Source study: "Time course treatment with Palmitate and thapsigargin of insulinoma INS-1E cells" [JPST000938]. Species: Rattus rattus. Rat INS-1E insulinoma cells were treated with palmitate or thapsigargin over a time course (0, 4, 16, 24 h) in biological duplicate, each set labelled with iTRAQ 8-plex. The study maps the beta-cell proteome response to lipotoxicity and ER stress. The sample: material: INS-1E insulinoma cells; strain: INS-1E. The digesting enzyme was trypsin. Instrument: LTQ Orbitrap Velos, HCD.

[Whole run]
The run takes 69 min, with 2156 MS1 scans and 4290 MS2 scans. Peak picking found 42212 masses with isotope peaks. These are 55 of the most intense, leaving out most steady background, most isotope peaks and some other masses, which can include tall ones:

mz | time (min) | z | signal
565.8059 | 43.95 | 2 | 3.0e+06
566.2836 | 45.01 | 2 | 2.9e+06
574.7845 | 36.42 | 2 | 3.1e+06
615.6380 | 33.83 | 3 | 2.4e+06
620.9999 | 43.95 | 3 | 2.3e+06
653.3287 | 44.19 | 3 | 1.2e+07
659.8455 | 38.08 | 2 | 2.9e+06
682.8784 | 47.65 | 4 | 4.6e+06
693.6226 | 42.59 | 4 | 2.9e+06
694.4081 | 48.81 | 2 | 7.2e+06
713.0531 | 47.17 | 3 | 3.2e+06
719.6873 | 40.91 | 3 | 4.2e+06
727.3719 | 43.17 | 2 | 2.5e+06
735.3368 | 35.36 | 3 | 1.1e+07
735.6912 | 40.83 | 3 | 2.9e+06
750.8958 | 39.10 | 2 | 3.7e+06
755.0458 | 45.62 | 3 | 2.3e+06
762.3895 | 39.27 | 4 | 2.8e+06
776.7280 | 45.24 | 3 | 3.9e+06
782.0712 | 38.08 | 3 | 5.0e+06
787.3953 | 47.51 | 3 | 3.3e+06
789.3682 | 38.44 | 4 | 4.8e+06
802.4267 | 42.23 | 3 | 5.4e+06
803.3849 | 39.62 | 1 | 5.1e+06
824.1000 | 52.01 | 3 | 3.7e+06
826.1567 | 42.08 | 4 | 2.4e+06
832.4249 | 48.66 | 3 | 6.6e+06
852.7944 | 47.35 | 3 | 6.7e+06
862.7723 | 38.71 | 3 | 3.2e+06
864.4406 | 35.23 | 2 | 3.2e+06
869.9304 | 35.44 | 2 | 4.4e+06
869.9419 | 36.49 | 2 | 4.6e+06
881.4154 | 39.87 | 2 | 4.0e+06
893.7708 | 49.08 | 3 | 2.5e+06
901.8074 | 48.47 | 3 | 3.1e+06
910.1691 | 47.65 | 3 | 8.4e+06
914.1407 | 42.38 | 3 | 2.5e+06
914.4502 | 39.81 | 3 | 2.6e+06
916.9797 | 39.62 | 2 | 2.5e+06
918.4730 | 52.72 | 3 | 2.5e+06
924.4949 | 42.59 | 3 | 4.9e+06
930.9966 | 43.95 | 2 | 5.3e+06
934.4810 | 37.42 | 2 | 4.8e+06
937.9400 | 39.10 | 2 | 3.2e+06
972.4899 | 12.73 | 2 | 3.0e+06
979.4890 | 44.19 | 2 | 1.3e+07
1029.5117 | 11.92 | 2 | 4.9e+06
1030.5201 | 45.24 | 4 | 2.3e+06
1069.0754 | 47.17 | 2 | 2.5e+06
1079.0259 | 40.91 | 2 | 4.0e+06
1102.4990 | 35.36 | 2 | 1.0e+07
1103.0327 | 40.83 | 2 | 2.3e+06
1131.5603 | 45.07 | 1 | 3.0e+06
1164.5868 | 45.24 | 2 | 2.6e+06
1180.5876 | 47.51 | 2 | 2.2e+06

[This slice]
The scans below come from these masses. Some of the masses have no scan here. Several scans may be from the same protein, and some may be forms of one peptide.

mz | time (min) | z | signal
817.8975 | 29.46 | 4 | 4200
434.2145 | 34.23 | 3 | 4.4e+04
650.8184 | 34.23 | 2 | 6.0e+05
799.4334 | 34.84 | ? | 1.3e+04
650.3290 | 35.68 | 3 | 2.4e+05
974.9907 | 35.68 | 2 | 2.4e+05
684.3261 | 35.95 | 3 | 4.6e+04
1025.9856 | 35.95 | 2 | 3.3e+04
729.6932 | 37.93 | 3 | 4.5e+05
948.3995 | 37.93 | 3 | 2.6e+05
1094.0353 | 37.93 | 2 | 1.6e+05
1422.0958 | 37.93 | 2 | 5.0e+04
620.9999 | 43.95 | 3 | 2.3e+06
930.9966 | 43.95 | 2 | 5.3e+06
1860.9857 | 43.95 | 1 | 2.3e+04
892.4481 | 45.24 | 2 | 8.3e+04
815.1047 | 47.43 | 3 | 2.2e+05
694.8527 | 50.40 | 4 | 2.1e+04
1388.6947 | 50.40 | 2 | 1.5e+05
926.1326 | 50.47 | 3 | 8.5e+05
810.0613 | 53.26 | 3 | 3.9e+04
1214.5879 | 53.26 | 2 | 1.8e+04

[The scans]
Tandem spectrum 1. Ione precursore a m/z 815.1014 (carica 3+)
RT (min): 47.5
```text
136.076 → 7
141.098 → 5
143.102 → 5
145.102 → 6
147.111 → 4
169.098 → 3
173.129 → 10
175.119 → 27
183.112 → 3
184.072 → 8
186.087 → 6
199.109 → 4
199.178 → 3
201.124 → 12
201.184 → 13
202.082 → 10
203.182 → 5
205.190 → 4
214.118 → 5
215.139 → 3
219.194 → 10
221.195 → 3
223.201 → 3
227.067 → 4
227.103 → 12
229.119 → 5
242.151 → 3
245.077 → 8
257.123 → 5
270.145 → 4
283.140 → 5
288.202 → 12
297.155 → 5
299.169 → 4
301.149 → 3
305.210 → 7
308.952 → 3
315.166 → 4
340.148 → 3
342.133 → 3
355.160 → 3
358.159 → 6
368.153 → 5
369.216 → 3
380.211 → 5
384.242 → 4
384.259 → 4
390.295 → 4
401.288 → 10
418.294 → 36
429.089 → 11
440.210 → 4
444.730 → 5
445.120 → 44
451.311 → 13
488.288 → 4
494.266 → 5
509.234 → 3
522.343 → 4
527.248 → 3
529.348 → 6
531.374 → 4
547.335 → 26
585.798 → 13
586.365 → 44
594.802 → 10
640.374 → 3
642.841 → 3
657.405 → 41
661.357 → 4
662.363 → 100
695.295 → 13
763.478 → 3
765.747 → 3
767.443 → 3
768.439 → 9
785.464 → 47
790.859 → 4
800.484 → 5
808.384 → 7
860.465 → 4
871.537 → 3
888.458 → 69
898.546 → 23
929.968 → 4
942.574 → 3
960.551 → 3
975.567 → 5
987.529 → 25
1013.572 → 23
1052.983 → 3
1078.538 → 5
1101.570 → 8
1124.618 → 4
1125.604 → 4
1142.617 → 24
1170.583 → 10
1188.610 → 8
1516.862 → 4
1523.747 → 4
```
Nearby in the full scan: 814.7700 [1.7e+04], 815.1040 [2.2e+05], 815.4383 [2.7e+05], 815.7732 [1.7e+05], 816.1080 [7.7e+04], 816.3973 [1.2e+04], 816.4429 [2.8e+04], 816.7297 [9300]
Best candidate: [iTRAQ8plex]-IEDPEVNSIEDIQAGQLLR, almost certain, 99%
Peak annotations:
int SI-CO	173.129
y(1)	175.119
int SI-H2O	183.112
int NS-H2O	184.072
int GQ	186.087
int PE-CO	199.109
int SI	201.124
int NS	202.082
int VN	214.118
int ED-H2O	227.067
int PE	227.103
int EV	229.119
int IQ	242.151
int ED	245.077
int QAG	257.123
int VNS-H2O	283.140
y(2)	288.202
int NSI-H2O	297.155
int GQL	299.169
int VNS	301.149
whole tag	305.210
int NSI	315.166
int IED-H2O	340.148
int EDP	342.133
int IED	358.159
y(3)-NH3	384.259
a(1)	390.295
y(3)	401.288
b(1)	418.294
int PEVN	440.210
int PEVNS	527.248
y(4)	529.348
b(2)	547.335
y(5)	586.365
y(6)-NH3	640.374
y(6)	657.405
b(3)	662.363
y(7)-NH3	768.439
y(7)	785.464
a(5)	860.465
b(5)	888.458
y(8)	898.546
b(6)	987.529
y(9)	1013.572
b(7)	1101.570
y(10)-H2O	1124.618
y(10)-NH3	1125.604
y(10)	1142.617
b(8)-H2O	1170.583
b(8)	1188.610

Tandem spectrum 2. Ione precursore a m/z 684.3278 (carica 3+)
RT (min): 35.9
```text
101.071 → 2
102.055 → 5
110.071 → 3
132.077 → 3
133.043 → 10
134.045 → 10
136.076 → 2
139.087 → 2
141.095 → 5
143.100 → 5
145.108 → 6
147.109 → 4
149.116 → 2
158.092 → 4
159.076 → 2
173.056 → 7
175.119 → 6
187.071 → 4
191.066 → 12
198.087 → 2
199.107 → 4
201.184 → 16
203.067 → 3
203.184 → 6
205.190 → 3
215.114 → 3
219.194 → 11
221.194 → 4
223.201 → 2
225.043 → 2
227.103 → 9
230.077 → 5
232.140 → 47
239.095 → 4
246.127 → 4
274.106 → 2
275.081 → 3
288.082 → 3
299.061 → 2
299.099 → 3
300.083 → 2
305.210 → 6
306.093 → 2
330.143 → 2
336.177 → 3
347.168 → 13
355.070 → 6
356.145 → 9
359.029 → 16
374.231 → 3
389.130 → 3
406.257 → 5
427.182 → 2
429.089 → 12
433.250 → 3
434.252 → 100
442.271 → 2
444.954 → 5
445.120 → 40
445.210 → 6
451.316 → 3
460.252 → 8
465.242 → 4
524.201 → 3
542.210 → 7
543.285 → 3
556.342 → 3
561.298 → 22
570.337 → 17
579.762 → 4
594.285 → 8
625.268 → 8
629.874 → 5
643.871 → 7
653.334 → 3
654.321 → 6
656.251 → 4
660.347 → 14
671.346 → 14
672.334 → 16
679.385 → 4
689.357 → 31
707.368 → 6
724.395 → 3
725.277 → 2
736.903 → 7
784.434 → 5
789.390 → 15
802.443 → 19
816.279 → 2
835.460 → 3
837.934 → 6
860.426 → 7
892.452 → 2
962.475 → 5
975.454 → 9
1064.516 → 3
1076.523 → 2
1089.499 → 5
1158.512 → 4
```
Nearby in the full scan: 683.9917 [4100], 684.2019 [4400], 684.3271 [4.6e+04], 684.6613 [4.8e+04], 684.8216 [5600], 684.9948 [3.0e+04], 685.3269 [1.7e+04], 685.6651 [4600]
Best candidate: [iTRAQ8plex]-EPEEADNC[Carbamidomethyl]IQTLDGR, almost certain, 99%
Peak annotations:
Q immonium	101.071
E immonium	102.055
C(cam) immonium	133.043
y(1)-NH3	158.092
int AD-CO	159.076
int DG	173.056
y(1)	175.119
int AD	187.071
int PE-CO	199.107
y(2)-NH3	215.114
int PE	227.103
int DN	230.077
y(2)	232.140
int NC[Carbamidomethyl]	275.081
whole tag	305.210
y(3)-NH3	330.143
y(6)-H2O++	336.177
y(3)	347.168
int PEE	356.145
a(1)	406.257
int PEEA	427.182
b(1)	434.252
y(4)	460.252
int PEEAD	542.210
y(5)-H2O	543.285
y(5)	561.298
int PEEADN	656.251
b(3)	660.347
y(6)-H2O	671.346
y(6)-NH3	672.334
y(6)	689.357
y(7)-H2O	784.434
b(4)	789.390
y(7)	802.443
b(5)	860.426
y(8)	962.475
b(6)	975.454
y(9)	1076.523
b(7)	1089.499

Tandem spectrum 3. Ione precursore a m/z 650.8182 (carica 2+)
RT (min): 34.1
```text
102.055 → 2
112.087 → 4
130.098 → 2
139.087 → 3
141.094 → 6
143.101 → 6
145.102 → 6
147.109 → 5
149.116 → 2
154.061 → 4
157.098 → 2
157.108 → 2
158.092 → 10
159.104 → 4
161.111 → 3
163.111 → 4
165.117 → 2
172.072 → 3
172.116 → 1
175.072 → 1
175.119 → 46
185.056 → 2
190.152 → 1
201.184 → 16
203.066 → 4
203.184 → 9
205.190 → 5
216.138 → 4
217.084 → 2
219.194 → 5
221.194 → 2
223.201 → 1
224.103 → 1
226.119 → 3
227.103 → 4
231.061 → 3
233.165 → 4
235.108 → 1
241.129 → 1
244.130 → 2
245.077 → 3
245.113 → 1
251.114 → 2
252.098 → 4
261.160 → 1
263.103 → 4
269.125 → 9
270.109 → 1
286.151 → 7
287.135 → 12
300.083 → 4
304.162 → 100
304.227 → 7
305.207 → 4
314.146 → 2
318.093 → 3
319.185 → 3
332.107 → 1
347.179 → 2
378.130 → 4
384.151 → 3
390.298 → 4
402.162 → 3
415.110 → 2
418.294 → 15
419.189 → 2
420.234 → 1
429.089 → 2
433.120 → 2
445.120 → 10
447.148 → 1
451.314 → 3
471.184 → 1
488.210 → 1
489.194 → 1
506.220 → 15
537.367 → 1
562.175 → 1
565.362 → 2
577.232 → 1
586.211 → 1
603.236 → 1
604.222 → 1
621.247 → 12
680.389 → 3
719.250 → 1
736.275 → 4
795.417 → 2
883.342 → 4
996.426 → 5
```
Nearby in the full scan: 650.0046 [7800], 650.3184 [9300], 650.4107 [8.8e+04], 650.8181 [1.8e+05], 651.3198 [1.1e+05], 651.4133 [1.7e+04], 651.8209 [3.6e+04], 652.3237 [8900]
Best candidate: [iTRAQ8plex]-LFDDSDER, almost certain, 99%
Peak annotations:
E immonium	102.055
R-NH3 immonium	112.087
y(1)-H2O	157.108
y(1)-NH3	158.092
int DS-CO	175.072
y(1)	175.119
int DS-H2O	185.056
int DS	203.066
int DE-CO	217.084
int DD	231.061
int FD-CO	235.108
int DE	245.077
int FD	263.103
y(2)-H2O	286.151
y(2)-NH3	287.135
int DDS-H2O	300.083
y(2)	304.162
whole tag	305.207
int DDS	318.093
int SDE	332.107
int FDD	378.130
a(1)	390.298
y(3)-NH3	402.162
b(1)	418.294
y(3)	419.189
int DDSD	433.120
y(4)-H2O	488.210
y(4)-NH3	489.194
y(4)	506.220
a(2)	537.367
b(2)	565.362
y(5)-H2O	603.236
y(5)-NH3	604.222
y(5)	621.247
b(3)	680.389
y(6)-NH3	719.250
y(6)	736.275
b(4)	795.417
y(7)	883.342

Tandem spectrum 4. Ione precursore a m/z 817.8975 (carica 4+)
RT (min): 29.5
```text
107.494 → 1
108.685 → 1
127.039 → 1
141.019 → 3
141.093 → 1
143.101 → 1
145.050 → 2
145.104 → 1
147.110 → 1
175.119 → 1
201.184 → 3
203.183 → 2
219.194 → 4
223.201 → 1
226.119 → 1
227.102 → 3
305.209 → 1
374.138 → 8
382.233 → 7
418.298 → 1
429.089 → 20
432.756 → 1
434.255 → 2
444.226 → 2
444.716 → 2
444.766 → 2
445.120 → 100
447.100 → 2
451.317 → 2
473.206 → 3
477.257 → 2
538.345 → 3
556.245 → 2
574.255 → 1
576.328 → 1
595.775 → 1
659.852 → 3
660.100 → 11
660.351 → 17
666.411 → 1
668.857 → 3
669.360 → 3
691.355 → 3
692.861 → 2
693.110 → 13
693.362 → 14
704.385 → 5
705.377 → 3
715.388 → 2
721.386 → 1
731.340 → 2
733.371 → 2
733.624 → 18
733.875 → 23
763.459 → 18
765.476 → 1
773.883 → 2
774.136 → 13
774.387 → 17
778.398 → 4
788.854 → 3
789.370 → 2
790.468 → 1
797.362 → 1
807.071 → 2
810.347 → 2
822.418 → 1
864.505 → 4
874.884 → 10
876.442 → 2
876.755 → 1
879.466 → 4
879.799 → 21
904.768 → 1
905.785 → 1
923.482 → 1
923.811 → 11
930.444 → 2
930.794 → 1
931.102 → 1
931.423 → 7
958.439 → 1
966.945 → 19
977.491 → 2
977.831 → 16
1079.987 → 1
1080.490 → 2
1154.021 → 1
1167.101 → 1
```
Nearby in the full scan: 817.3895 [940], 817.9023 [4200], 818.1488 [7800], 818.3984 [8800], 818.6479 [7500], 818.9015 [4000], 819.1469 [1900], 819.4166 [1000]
Best candidate: [iTRAQ8plex]-EAAN[Deamidated]GRQEQGDDGDIAPEM[Oxidation]VTPQSK[iTRAQ8plex], highly likely, 85%
Peak annotations:
whole tag	305.209
int PEM[Oxidation]	374.138
y(4)++	382.233
y(5)++	432.756
b(1)	434.255
b(6)-NH3++	444.226
y(1)	451.317
int PEM[Oxidation]V	473.206
y(2)	538.345
int PEM[Oxidation]VT	574.255
b(3)	576.328
y(9)-H2O++	659.852
y(9)-NH3++	660.351
y(3)	666.411
y(9)++	668.857
y(9)++ isotope	669.360
b(4)	691.355
b(11)++	731.340
y(4)	763.459
b(12)++	788.854
y(5)	864.505
b(14)++	874.884
b(15)++	931.423
b(16)-NH3++	958.439
b(16)++	966.945
b(18)++	1079.987
b(18)++ isotope	1080.490

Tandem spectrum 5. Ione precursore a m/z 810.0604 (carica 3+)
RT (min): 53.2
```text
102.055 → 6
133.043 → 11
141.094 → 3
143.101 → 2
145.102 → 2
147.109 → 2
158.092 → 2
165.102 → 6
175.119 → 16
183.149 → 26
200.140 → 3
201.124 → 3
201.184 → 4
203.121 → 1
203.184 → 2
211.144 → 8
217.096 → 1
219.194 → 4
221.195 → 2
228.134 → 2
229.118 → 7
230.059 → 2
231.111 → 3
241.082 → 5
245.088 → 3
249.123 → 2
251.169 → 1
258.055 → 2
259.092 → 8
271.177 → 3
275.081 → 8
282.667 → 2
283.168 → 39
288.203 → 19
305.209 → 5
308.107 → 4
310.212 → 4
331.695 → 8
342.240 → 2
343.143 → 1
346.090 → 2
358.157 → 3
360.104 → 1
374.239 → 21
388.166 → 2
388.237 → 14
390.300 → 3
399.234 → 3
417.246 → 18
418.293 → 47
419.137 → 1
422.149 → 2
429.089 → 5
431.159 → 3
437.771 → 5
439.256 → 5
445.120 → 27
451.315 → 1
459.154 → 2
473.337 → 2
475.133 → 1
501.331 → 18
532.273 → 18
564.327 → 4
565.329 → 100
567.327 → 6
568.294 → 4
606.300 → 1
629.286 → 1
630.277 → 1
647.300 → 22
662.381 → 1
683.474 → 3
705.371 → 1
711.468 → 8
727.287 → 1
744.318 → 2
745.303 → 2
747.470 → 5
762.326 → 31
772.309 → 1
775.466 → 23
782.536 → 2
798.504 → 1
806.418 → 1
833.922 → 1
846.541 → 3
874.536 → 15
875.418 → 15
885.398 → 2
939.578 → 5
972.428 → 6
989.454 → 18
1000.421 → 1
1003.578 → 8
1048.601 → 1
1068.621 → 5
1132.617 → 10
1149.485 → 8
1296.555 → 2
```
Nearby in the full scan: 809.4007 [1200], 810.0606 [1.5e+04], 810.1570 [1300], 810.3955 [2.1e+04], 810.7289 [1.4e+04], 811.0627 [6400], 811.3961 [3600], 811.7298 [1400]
Best candidate: [iTRAQ8plex]-LM[Oxidation]PLVEEFC[Carbamidomethyl]NLDDDELR, almost certain, 99%
Peak annotations:
E immonium	102.055
C(cam) immonium	133.043
y(1)-NH3	158.092
y(1)	175.119
int PL-CO	183.149
int NL-CO	200.140
int VE-CO	201.124
int PL	211.144
int NL	228.134
int VE	229.118
int EE-H2O	241.082
int EE	259.092
y(2)-NH3	271.177
int C[Carbamidomethyl]N	275.081
y(2)	288.203
whole tag	305.209
int FC[Carbamidomethyl]	308.107
int PLV	310.212
int DDD	346.090
int VEE	358.157
int DDE	360.104
int C[Carbamidomethyl]NL	388.166
a(1)	390.300
y(3)-H2O	399.234
y(3)	417.246
b(1)	418.293
int FC[Carbamidomethyl]N	422.149
int PLVE	439.256
int DDDE	475.133
b(2)-CH4SO	501.331
y(4)	532.273
b(2)	565.329
int PLVEE	568.294
y(5)-H2O	629.286
y(5)-NH3	630.277
y(5)	647.300
b(3)	662.381
b(4)-CH4SO	711.468
y(6)-H2O	744.318
y(6)-NH3	745.303
a(4)	747.470
y(6)	762.326
b(4)	775.466
a(5)	846.541
b(5)	874.536
y(7)	875.418
b(6)-CH4SO	939.578
y(8)-NH3	972.428
y(8)	989.454
b(6)	1003.578
b(7)-CH4SO	1068.621
b(7)	1132.617
y(9)	1149.485
y(10)	1296.555

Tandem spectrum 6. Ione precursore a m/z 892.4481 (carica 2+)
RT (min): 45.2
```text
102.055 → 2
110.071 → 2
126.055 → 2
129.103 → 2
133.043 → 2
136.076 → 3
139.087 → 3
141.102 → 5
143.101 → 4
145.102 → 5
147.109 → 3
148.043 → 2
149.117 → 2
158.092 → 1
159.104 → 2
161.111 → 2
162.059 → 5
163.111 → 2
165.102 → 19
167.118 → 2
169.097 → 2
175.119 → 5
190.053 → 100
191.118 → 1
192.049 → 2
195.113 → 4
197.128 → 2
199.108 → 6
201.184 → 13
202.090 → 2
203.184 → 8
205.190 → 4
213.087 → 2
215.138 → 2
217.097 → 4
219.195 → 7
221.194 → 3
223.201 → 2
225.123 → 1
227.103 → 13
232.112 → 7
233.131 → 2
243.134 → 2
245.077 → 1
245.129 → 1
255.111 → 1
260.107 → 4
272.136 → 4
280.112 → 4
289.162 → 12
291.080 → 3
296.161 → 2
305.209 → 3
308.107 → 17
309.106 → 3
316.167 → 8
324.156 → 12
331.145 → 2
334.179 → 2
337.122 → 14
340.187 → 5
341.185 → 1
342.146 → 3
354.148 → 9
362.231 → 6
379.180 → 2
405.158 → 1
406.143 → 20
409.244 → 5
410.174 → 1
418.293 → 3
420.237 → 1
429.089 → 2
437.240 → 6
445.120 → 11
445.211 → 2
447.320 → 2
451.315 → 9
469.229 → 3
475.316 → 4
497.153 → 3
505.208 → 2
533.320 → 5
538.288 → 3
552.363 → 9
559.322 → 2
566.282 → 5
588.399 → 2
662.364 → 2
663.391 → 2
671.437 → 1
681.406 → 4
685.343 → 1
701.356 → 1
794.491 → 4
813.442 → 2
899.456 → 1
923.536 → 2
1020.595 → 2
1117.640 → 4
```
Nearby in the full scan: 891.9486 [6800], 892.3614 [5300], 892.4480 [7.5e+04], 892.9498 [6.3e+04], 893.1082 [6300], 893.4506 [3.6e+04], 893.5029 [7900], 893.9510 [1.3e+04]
Best candidate: [Acetyl]-M[Oxidation]FC[Carbamidomethyl]VAPPELETK[iTRAQ8plex], almost certain, 99%
Peak annotations:
E immonium	102.055
C(cam) immonium	133.043
a(1)	162.059
b(1)	190.053
whole tag	305.209
int PPE	324.156
int C[Carbamidomethyl]VA	331.145
b(2)	337.122
int PEL	340.187
int PEL isotope	341.185
int PPEL	437.240
y(1)	451.315
int PELE	469.229
b(3)	497.153
y(2)	552.363
y(7)++	559.322
int PPELE	566.282
y(3)-H2O	663.391
y(3)	681.406
y(4)	794.491
y(5)	923.536
y(6)	1020.595
y(7)	1117.640

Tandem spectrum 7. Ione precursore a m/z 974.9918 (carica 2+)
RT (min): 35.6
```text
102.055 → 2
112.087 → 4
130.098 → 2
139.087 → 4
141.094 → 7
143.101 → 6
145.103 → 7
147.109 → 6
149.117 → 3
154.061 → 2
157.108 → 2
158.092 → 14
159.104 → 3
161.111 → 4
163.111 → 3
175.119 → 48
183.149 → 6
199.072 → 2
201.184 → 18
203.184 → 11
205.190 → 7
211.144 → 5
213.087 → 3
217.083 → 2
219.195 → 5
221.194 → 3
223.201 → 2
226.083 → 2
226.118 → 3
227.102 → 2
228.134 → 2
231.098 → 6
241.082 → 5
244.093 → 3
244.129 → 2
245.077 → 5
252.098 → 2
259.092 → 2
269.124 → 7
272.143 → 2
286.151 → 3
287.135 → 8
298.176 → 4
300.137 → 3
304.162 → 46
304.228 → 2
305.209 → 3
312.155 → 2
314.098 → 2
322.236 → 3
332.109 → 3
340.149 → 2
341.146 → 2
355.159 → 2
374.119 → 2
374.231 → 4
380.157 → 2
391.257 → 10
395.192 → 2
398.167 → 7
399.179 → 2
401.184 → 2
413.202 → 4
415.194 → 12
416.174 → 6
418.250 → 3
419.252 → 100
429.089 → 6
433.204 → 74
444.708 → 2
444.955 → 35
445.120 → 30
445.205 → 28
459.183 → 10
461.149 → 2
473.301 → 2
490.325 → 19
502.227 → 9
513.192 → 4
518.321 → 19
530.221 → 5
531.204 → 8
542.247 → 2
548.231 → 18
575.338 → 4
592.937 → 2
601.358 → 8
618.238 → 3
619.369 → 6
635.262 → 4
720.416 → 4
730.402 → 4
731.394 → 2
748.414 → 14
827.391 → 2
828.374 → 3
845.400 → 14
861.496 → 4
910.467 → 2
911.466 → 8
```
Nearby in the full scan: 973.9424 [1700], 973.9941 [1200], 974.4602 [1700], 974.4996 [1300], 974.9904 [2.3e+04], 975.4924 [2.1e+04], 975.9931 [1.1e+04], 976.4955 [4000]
Best candidate: [iTRAQ8plex]-NVTELNEPLSN[Deamidated]EER, almost certain, 99%
Peak annotations:
E immonium	102.055
R-NH3 immonium	112.087
y(1)-H2O	157.108
y(1)-NH3	158.092
y(1)	175.119
int PL-CO	183.149
int PL	211.144
int TE-H2O	213.087
int N[Deamidated]E-CO	217.083
int NE-H2O	226.083
int EP	227.102
int LN	228.134
int TE	231.098
int EE-H2O	241.082
int NE	244.093
int N[Deamidated]E	245.077
int EE	259.092
y(2)-H2O	286.151
y(2)-NH3	287.135
int PLS	298.176
y(2)	304.162
whole tag	305.209
int SN[Deamidated]E-H2O	314.098
int SN[Deamidated]E	332.109
int NEP	341.146
int N[Deamidated]EE	374.119
a(1)	391.257
int PLSN[Deamidated]	413.202
y(3)-H2O	415.194
y(3)-NH3	416.174
b(1)	419.252
y(3)	433.204
int SN[Deamidated]EE	461.149
a(2)	490.325
b(2)	518.321
y(4)-H2O	530.221
y(4)-NH3	531.204
int PLSN[Deamidated]E	542.247
y(4)	548.231
b(3)-H2O	601.358
y(5)-NH3	618.238
b(3)	619.369
y(5)	635.262
a(4)	720.416
b(4)-H2O	730.402
b(4)-NH3	731.394
b(4)	748.414
y(7)-H2O	827.391
y(7)-NH3	828.374
y(7)	845.400
b(5)	861.496

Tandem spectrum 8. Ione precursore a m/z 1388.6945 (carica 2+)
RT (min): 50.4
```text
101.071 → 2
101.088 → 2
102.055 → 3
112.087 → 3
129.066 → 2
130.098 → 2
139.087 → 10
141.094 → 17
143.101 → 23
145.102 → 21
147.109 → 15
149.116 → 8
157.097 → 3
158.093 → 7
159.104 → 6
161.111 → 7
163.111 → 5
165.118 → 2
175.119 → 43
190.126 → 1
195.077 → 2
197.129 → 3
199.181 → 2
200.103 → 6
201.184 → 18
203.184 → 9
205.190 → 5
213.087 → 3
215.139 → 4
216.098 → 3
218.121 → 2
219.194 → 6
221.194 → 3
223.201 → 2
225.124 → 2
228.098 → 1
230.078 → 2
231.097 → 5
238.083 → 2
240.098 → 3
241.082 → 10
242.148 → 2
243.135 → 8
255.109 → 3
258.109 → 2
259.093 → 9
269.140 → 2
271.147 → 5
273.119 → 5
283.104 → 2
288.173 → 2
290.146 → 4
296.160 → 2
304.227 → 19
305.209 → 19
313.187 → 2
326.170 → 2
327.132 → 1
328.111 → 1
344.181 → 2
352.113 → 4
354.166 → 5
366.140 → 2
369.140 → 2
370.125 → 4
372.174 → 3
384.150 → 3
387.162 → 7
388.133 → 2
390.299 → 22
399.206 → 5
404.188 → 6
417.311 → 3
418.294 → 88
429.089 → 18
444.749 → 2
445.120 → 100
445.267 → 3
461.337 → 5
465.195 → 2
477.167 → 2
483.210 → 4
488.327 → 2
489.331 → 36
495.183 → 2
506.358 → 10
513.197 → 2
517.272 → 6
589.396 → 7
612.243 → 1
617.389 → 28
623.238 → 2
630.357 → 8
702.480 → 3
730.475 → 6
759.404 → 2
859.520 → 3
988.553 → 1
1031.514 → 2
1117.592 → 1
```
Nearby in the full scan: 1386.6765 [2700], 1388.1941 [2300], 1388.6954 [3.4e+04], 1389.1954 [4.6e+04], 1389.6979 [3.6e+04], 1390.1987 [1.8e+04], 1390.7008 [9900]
Best candidate: [iTRAQ8plex]-IAQLEEELEEEQGNTELINDR, almost certain, 99%
Peak annotations:
Q immonium	101.071
E immonium	102.055
R-NH3 immonium	112.087
y(1)-NH3	158.093
y(1)	175.119
y(2)-NH3	273.119
y(2)	290.146
whole tag	305.209
int AQL	313.187
int TEL-H2O	326.170
int TEL	344.181
int LEE-H2O	354.166
int EEE-H2O	370.125
int LEE	372.174
y(3)-NH3	387.162
int EEE	388.133
a(1)	390.299
y(3)	404.188
b(1)	418.294
a(2)	461.337
b(2)	489.331
y(4)	517.272
a(3)	589.396
b(3)	617.389
y(5)	630.357
a(4)	702.480
b(4)	730.475
y(6)	759.404
b(5)	859.520
b(6)	988.553
y(9)	1031.514
b(7)	1117.592

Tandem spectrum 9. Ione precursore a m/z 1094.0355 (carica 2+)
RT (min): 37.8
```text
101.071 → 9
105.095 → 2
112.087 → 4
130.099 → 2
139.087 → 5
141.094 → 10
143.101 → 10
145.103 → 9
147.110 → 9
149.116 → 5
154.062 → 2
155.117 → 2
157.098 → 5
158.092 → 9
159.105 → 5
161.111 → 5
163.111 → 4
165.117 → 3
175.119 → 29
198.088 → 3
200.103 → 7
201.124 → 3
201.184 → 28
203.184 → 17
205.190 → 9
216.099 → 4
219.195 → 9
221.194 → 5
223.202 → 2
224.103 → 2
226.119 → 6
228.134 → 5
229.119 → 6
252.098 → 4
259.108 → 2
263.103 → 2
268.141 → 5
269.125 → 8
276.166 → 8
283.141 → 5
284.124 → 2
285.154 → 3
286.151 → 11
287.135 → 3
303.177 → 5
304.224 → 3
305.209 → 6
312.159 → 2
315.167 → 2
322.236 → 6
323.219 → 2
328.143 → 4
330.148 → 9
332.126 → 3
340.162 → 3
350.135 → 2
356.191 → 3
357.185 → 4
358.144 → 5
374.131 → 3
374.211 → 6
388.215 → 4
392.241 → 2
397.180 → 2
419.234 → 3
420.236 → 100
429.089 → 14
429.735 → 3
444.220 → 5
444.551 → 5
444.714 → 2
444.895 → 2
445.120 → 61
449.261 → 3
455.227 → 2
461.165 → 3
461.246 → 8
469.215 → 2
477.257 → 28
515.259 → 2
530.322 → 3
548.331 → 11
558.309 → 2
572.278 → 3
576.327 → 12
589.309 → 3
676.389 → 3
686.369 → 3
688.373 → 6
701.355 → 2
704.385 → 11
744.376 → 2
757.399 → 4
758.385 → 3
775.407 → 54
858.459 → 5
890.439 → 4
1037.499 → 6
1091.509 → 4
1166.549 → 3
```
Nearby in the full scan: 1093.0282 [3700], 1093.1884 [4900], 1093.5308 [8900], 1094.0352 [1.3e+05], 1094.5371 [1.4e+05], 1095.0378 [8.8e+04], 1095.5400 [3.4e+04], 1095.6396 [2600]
Best candidate: [iTRAQ8plex]-N[Deamidated]GVQAM[Oxidation]VEFDSVQSAQR, almost certain, 99%
Peak annotations:
Q immonium	101.071
R-NH3 immonium	112.087
int GV	157.098
y(1)-NH3	158.092
y(1)	175.119
int QS-H2O	198.088
int QA	200.103
int VE-CO	201.124
int QS	216.099
int VQ	228.134
int VE	229.119
int FD	263.103
int QSA-H2O	269.125
int GVQ	285.154
y(2)-NH3	286.151
int QSA	287.135
y(2)	303.177
whole tag	305.209
int SVQ	315.167
int FDS-H2O	332.126
int FDS	350.135
int GVQA	356.191
y(3)-NH3	357.185
y(3)	374.211
a(1)	392.241
b(1)	420.236
y(4)-NH3	444.220
a(2)	449.261
y(4)	461.246
b(2)	477.257
a(3)	548.331
b(3)-H2O	558.309
y(5)-NH3	572.278
b(3)	576.327
y(5)	589.309
a(4)	676.389
b(4)-H2O	686.369
y(6)	688.373
b(4)	704.385
b(5)-H2O	757.399
b(5)-NH3	758.385
b(5)	775.407
b(6)-CH4SO	858.459
y(8)	890.439
y(9)	1037.499
y(10)	1166.549

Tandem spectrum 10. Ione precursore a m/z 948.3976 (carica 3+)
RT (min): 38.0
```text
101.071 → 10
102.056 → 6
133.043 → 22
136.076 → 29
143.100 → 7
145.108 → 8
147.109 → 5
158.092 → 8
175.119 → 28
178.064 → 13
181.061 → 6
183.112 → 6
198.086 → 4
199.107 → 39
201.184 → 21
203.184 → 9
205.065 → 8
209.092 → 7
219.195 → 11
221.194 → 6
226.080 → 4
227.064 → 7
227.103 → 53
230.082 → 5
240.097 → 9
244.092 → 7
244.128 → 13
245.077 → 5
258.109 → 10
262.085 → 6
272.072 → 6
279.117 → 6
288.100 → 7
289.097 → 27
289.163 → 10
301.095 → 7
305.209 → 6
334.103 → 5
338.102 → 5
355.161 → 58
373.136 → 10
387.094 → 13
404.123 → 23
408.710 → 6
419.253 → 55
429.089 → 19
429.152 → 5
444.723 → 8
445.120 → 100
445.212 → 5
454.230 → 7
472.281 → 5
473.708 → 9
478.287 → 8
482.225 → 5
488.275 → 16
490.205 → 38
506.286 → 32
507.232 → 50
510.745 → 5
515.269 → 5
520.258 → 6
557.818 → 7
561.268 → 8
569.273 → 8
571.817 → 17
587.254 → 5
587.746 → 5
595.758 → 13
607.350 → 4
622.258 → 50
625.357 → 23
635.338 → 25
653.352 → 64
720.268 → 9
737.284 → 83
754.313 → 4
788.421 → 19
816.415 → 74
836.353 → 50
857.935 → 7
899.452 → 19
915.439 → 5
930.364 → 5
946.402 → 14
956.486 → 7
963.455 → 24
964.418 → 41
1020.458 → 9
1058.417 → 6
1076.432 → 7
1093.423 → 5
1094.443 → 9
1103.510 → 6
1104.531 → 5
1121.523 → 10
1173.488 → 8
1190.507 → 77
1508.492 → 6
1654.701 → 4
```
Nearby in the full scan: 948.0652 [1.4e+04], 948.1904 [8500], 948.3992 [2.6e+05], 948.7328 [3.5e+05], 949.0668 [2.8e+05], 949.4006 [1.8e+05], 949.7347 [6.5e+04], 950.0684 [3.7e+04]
Best candidate: [iTRAQ8plex]-NSFYM[Oxidation]GTC[Carbamidomethyl]QDEPEQVDDW[Dioxidation]NR, highly likely, 90%
Peak annotations:
Q immonium	101.071
E immonium	102.056
C(cam) immonium	133.043
Y immonium	136.076
y(1)-NH3	158.092
y(1)	175.119
int EP-CO	199.107
int M[Oxidation]G	205.065
int EP-H2O	209.092
int DE-H2O	227.064
int EP	227.103
int EQ-H2O	240.097
int QD	244.092
int DE	245.077
int EQ	258.109
int TC[Carbamidomethyl]	262.085
int C[Carbamidomethyl]Q	289.097
y(2)	289.163
whole tag	305.209
int DW[Dioxidation]	334.103
int PEQ	355.161
int QDE	373.136
int C[Carbamidomethyl]QD	404.123
b(1)	419.253
int PEQV	454.230
y(7)-H2O++	473.708
a(2)	478.287
b(2)-H2O	488.275
y(3)-NH3	490.205
b(2)	506.286
y(3)	507.232
y(9)++	595.758
y(4)	622.258
a(3)	625.357
b(3)-H2O	635.338
b(3)	653.352
y(5)	737.284
a(4)	788.421
b(4)	816.415
y(6)	836.353
b(5)-CH4SO	899.452
b(6)-CH4SO	956.486
b(5)	963.455
y(7)	964.418
y(8)-NH3	1076.432
b(7)-H2O	1103.510
b(7)-H2O isotope	1104.531
b(7)	1121.523
y(9)-NH3	1173.488
y(9)	1190.507

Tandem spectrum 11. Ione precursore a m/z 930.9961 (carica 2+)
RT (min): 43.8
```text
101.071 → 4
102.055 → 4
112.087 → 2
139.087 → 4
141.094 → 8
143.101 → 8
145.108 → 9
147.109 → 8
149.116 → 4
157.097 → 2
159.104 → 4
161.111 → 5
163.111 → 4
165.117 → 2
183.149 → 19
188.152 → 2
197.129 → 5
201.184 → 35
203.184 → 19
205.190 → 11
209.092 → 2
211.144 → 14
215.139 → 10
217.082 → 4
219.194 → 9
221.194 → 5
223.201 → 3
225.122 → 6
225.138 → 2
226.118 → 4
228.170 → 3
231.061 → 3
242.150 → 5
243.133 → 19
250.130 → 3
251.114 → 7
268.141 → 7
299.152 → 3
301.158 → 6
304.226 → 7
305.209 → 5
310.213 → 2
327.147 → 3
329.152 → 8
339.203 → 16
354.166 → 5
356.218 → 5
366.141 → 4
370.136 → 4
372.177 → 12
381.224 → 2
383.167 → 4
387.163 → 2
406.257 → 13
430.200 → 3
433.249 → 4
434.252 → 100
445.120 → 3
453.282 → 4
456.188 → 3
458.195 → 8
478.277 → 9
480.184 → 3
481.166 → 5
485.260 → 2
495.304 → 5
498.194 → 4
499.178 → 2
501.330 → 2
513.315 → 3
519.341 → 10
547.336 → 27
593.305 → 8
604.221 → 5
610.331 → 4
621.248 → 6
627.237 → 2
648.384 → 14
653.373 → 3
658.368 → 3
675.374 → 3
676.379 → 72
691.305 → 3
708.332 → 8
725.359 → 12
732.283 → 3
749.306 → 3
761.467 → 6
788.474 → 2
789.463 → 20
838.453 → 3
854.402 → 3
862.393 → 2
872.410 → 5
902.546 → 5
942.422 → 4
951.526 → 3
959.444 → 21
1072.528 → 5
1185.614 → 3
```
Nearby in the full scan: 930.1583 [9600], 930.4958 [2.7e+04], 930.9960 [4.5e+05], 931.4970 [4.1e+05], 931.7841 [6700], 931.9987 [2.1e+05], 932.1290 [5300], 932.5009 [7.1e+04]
Best candidate: [iTRAQ8plex]-ELEIIPLQRDDES, almost certain, 99%
Peak annotations:
Q immonium	101.071
E immonium	102.055
R-NH3 immonium	112.087
int IP-CO	183.149
int IP	211.144
int LE-CO	215.139
y(2)-H2O	217.082
int LE-H2O	225.122
int DD	231.061
int LQ	242.150
int LE	243.133
whole tag	305.209
int PLQ	339.203
int LEI	356.218
int RDD	387.163
a(1)	406.257
b(1)	434.252
int PLQR	495.304
a(2)	519.341
b(2)	547.336
y(10)++	593.305
y(5)-NH3	604.221
int PLQRD	610.331
y(5)	621.248
a(3)	648.384
b(3)-H2O	658.368
b(3)	676.379
int PLQRDD	725.359
y(6)-NH3	732.283
y(6)	749.306
a(4)	761.467
b(4)	789.463
y(7)	862.393
b(5)	902.546
y(8)-NH3	942.422
y(8)	959.444
y(9)	1072.528
y(10)	1185.614

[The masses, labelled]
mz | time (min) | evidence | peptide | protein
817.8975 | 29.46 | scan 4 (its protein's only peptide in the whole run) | [iTRAQ8plex]-EAAN[Deamidated]GRQEQGDDGDIAPEM[Oxidation]VTPQSK[iTRAQ8plex] | Senp7 (rests on one peptide)
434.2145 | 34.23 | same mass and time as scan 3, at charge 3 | [iTRAQ8plex]-LFDDSDER | Htatsf1
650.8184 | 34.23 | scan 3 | [iTRAQ8plex]-LFDDSDER | Htatsf1
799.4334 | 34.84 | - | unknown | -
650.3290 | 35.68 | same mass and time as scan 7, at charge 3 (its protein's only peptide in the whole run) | [iTRAQ8plex]-NVTELNEPLSN[Deamidated]EER | Ywhag (rests on one peptide)
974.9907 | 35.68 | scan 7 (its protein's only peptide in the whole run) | [iTRAQ8plex]-NVTELNEPLSN[Deamidated]EER | Ywhag (rests on one peptide)
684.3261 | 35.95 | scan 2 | [iTRAQ8plex]-EPEEADNC[Carbamidomethyl]IQTLDGR | Htatsf1
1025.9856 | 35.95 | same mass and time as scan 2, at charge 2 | [iTRAQ8plex]-EPEEADNC[Carbamidomethyl]IQTLDGR | Htatsf1
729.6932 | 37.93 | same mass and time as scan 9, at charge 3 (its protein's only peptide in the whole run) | [iTRAQ8plex]-N[Deamidated]GVQAM[Oxidation]VEFDSVQSAQR | Hnrnpl (rests on one peptide)
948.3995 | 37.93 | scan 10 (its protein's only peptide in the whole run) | [iTRAQ8plex]-NSFYM[Oxidation]GTC[Carbamidomethyl]QDEPEQVDDW[Dioxidation]NR | Numa1 (rests on one peptide)
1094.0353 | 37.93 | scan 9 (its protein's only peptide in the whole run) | [iTRAQ8plex]-N[Deamidated]GVQAM[Oxidation]VEFDSVQSAQR | Hnrnpl (rests on one peptide)
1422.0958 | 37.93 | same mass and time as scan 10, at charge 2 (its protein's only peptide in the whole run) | [iTRAQ8plex]-NSFYM[Oxidation]GTC[Carbamidomethyl]QDEPEQVDDW[Dioxidation]NR | Numa1 (rests on one peptide)
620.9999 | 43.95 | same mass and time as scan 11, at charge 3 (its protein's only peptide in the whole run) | [iTRAQ8plex]-ELEIIPLQRDDES | Impa1 (rests on one peptide)
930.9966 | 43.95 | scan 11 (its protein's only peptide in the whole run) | [iTRAQ8plex]-ELEIIPLQRDDES | Impa1 (rests on one peptide)
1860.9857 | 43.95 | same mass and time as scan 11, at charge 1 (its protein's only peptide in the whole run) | [iTRAQ8plex]-ELEIIPLQRDDES | Impa1 (rests on one peptide)
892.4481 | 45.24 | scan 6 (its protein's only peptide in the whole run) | [Acetyl]-M[Oxidation]FC[Carbamidomethyl]VAPPELETK[iTRAQ8plex] | Prpsap2 (rests on one peptide)
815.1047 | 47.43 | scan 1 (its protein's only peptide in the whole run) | [iTRAQ8plex]-IEDPEVNSIEDIQAGQLLR | Pdcd11 (rests on one peptide)
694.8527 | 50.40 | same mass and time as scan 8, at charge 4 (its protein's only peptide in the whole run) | [iTRAQ8plex]-IAQLEEELEEEQGNTELINDR | a variant or close relative of Myh9 (rests on one peptide)
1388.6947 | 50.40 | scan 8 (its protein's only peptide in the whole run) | [iTRAQ8plex]-IAQLEEELEEEQGNTELINDR | a variant or close relative of Myh9 (rests on one peptide)
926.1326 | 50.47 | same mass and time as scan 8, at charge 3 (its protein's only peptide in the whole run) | [iTRAQ8plex]-IAQLEEELEEEQGNTELINDR | a variant or close relative of Myh9 (rests on one peptide)
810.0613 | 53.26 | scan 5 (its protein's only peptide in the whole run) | [iTRAQ8plex]-LM[Oxidation]PLVEEFC[Carbamidomethyl]NLDDDELR | Cand2 (rests on one peptide)
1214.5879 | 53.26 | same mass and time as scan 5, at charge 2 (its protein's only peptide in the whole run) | [iTRAQ8plex]-LM[Oxidation]PLVEEFC[Carbamidomethyl]NLDDDELR | Cand2 (rests on one peptide)

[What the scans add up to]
- Scans 2 and 3: 2 peptides of 17S U2 SnRNP complex component HTATSF1 (Htatsf1, A6KSQ2, Rattus norvegicus). These scans cover residues 321-335 and 739-746 of its 776 residues.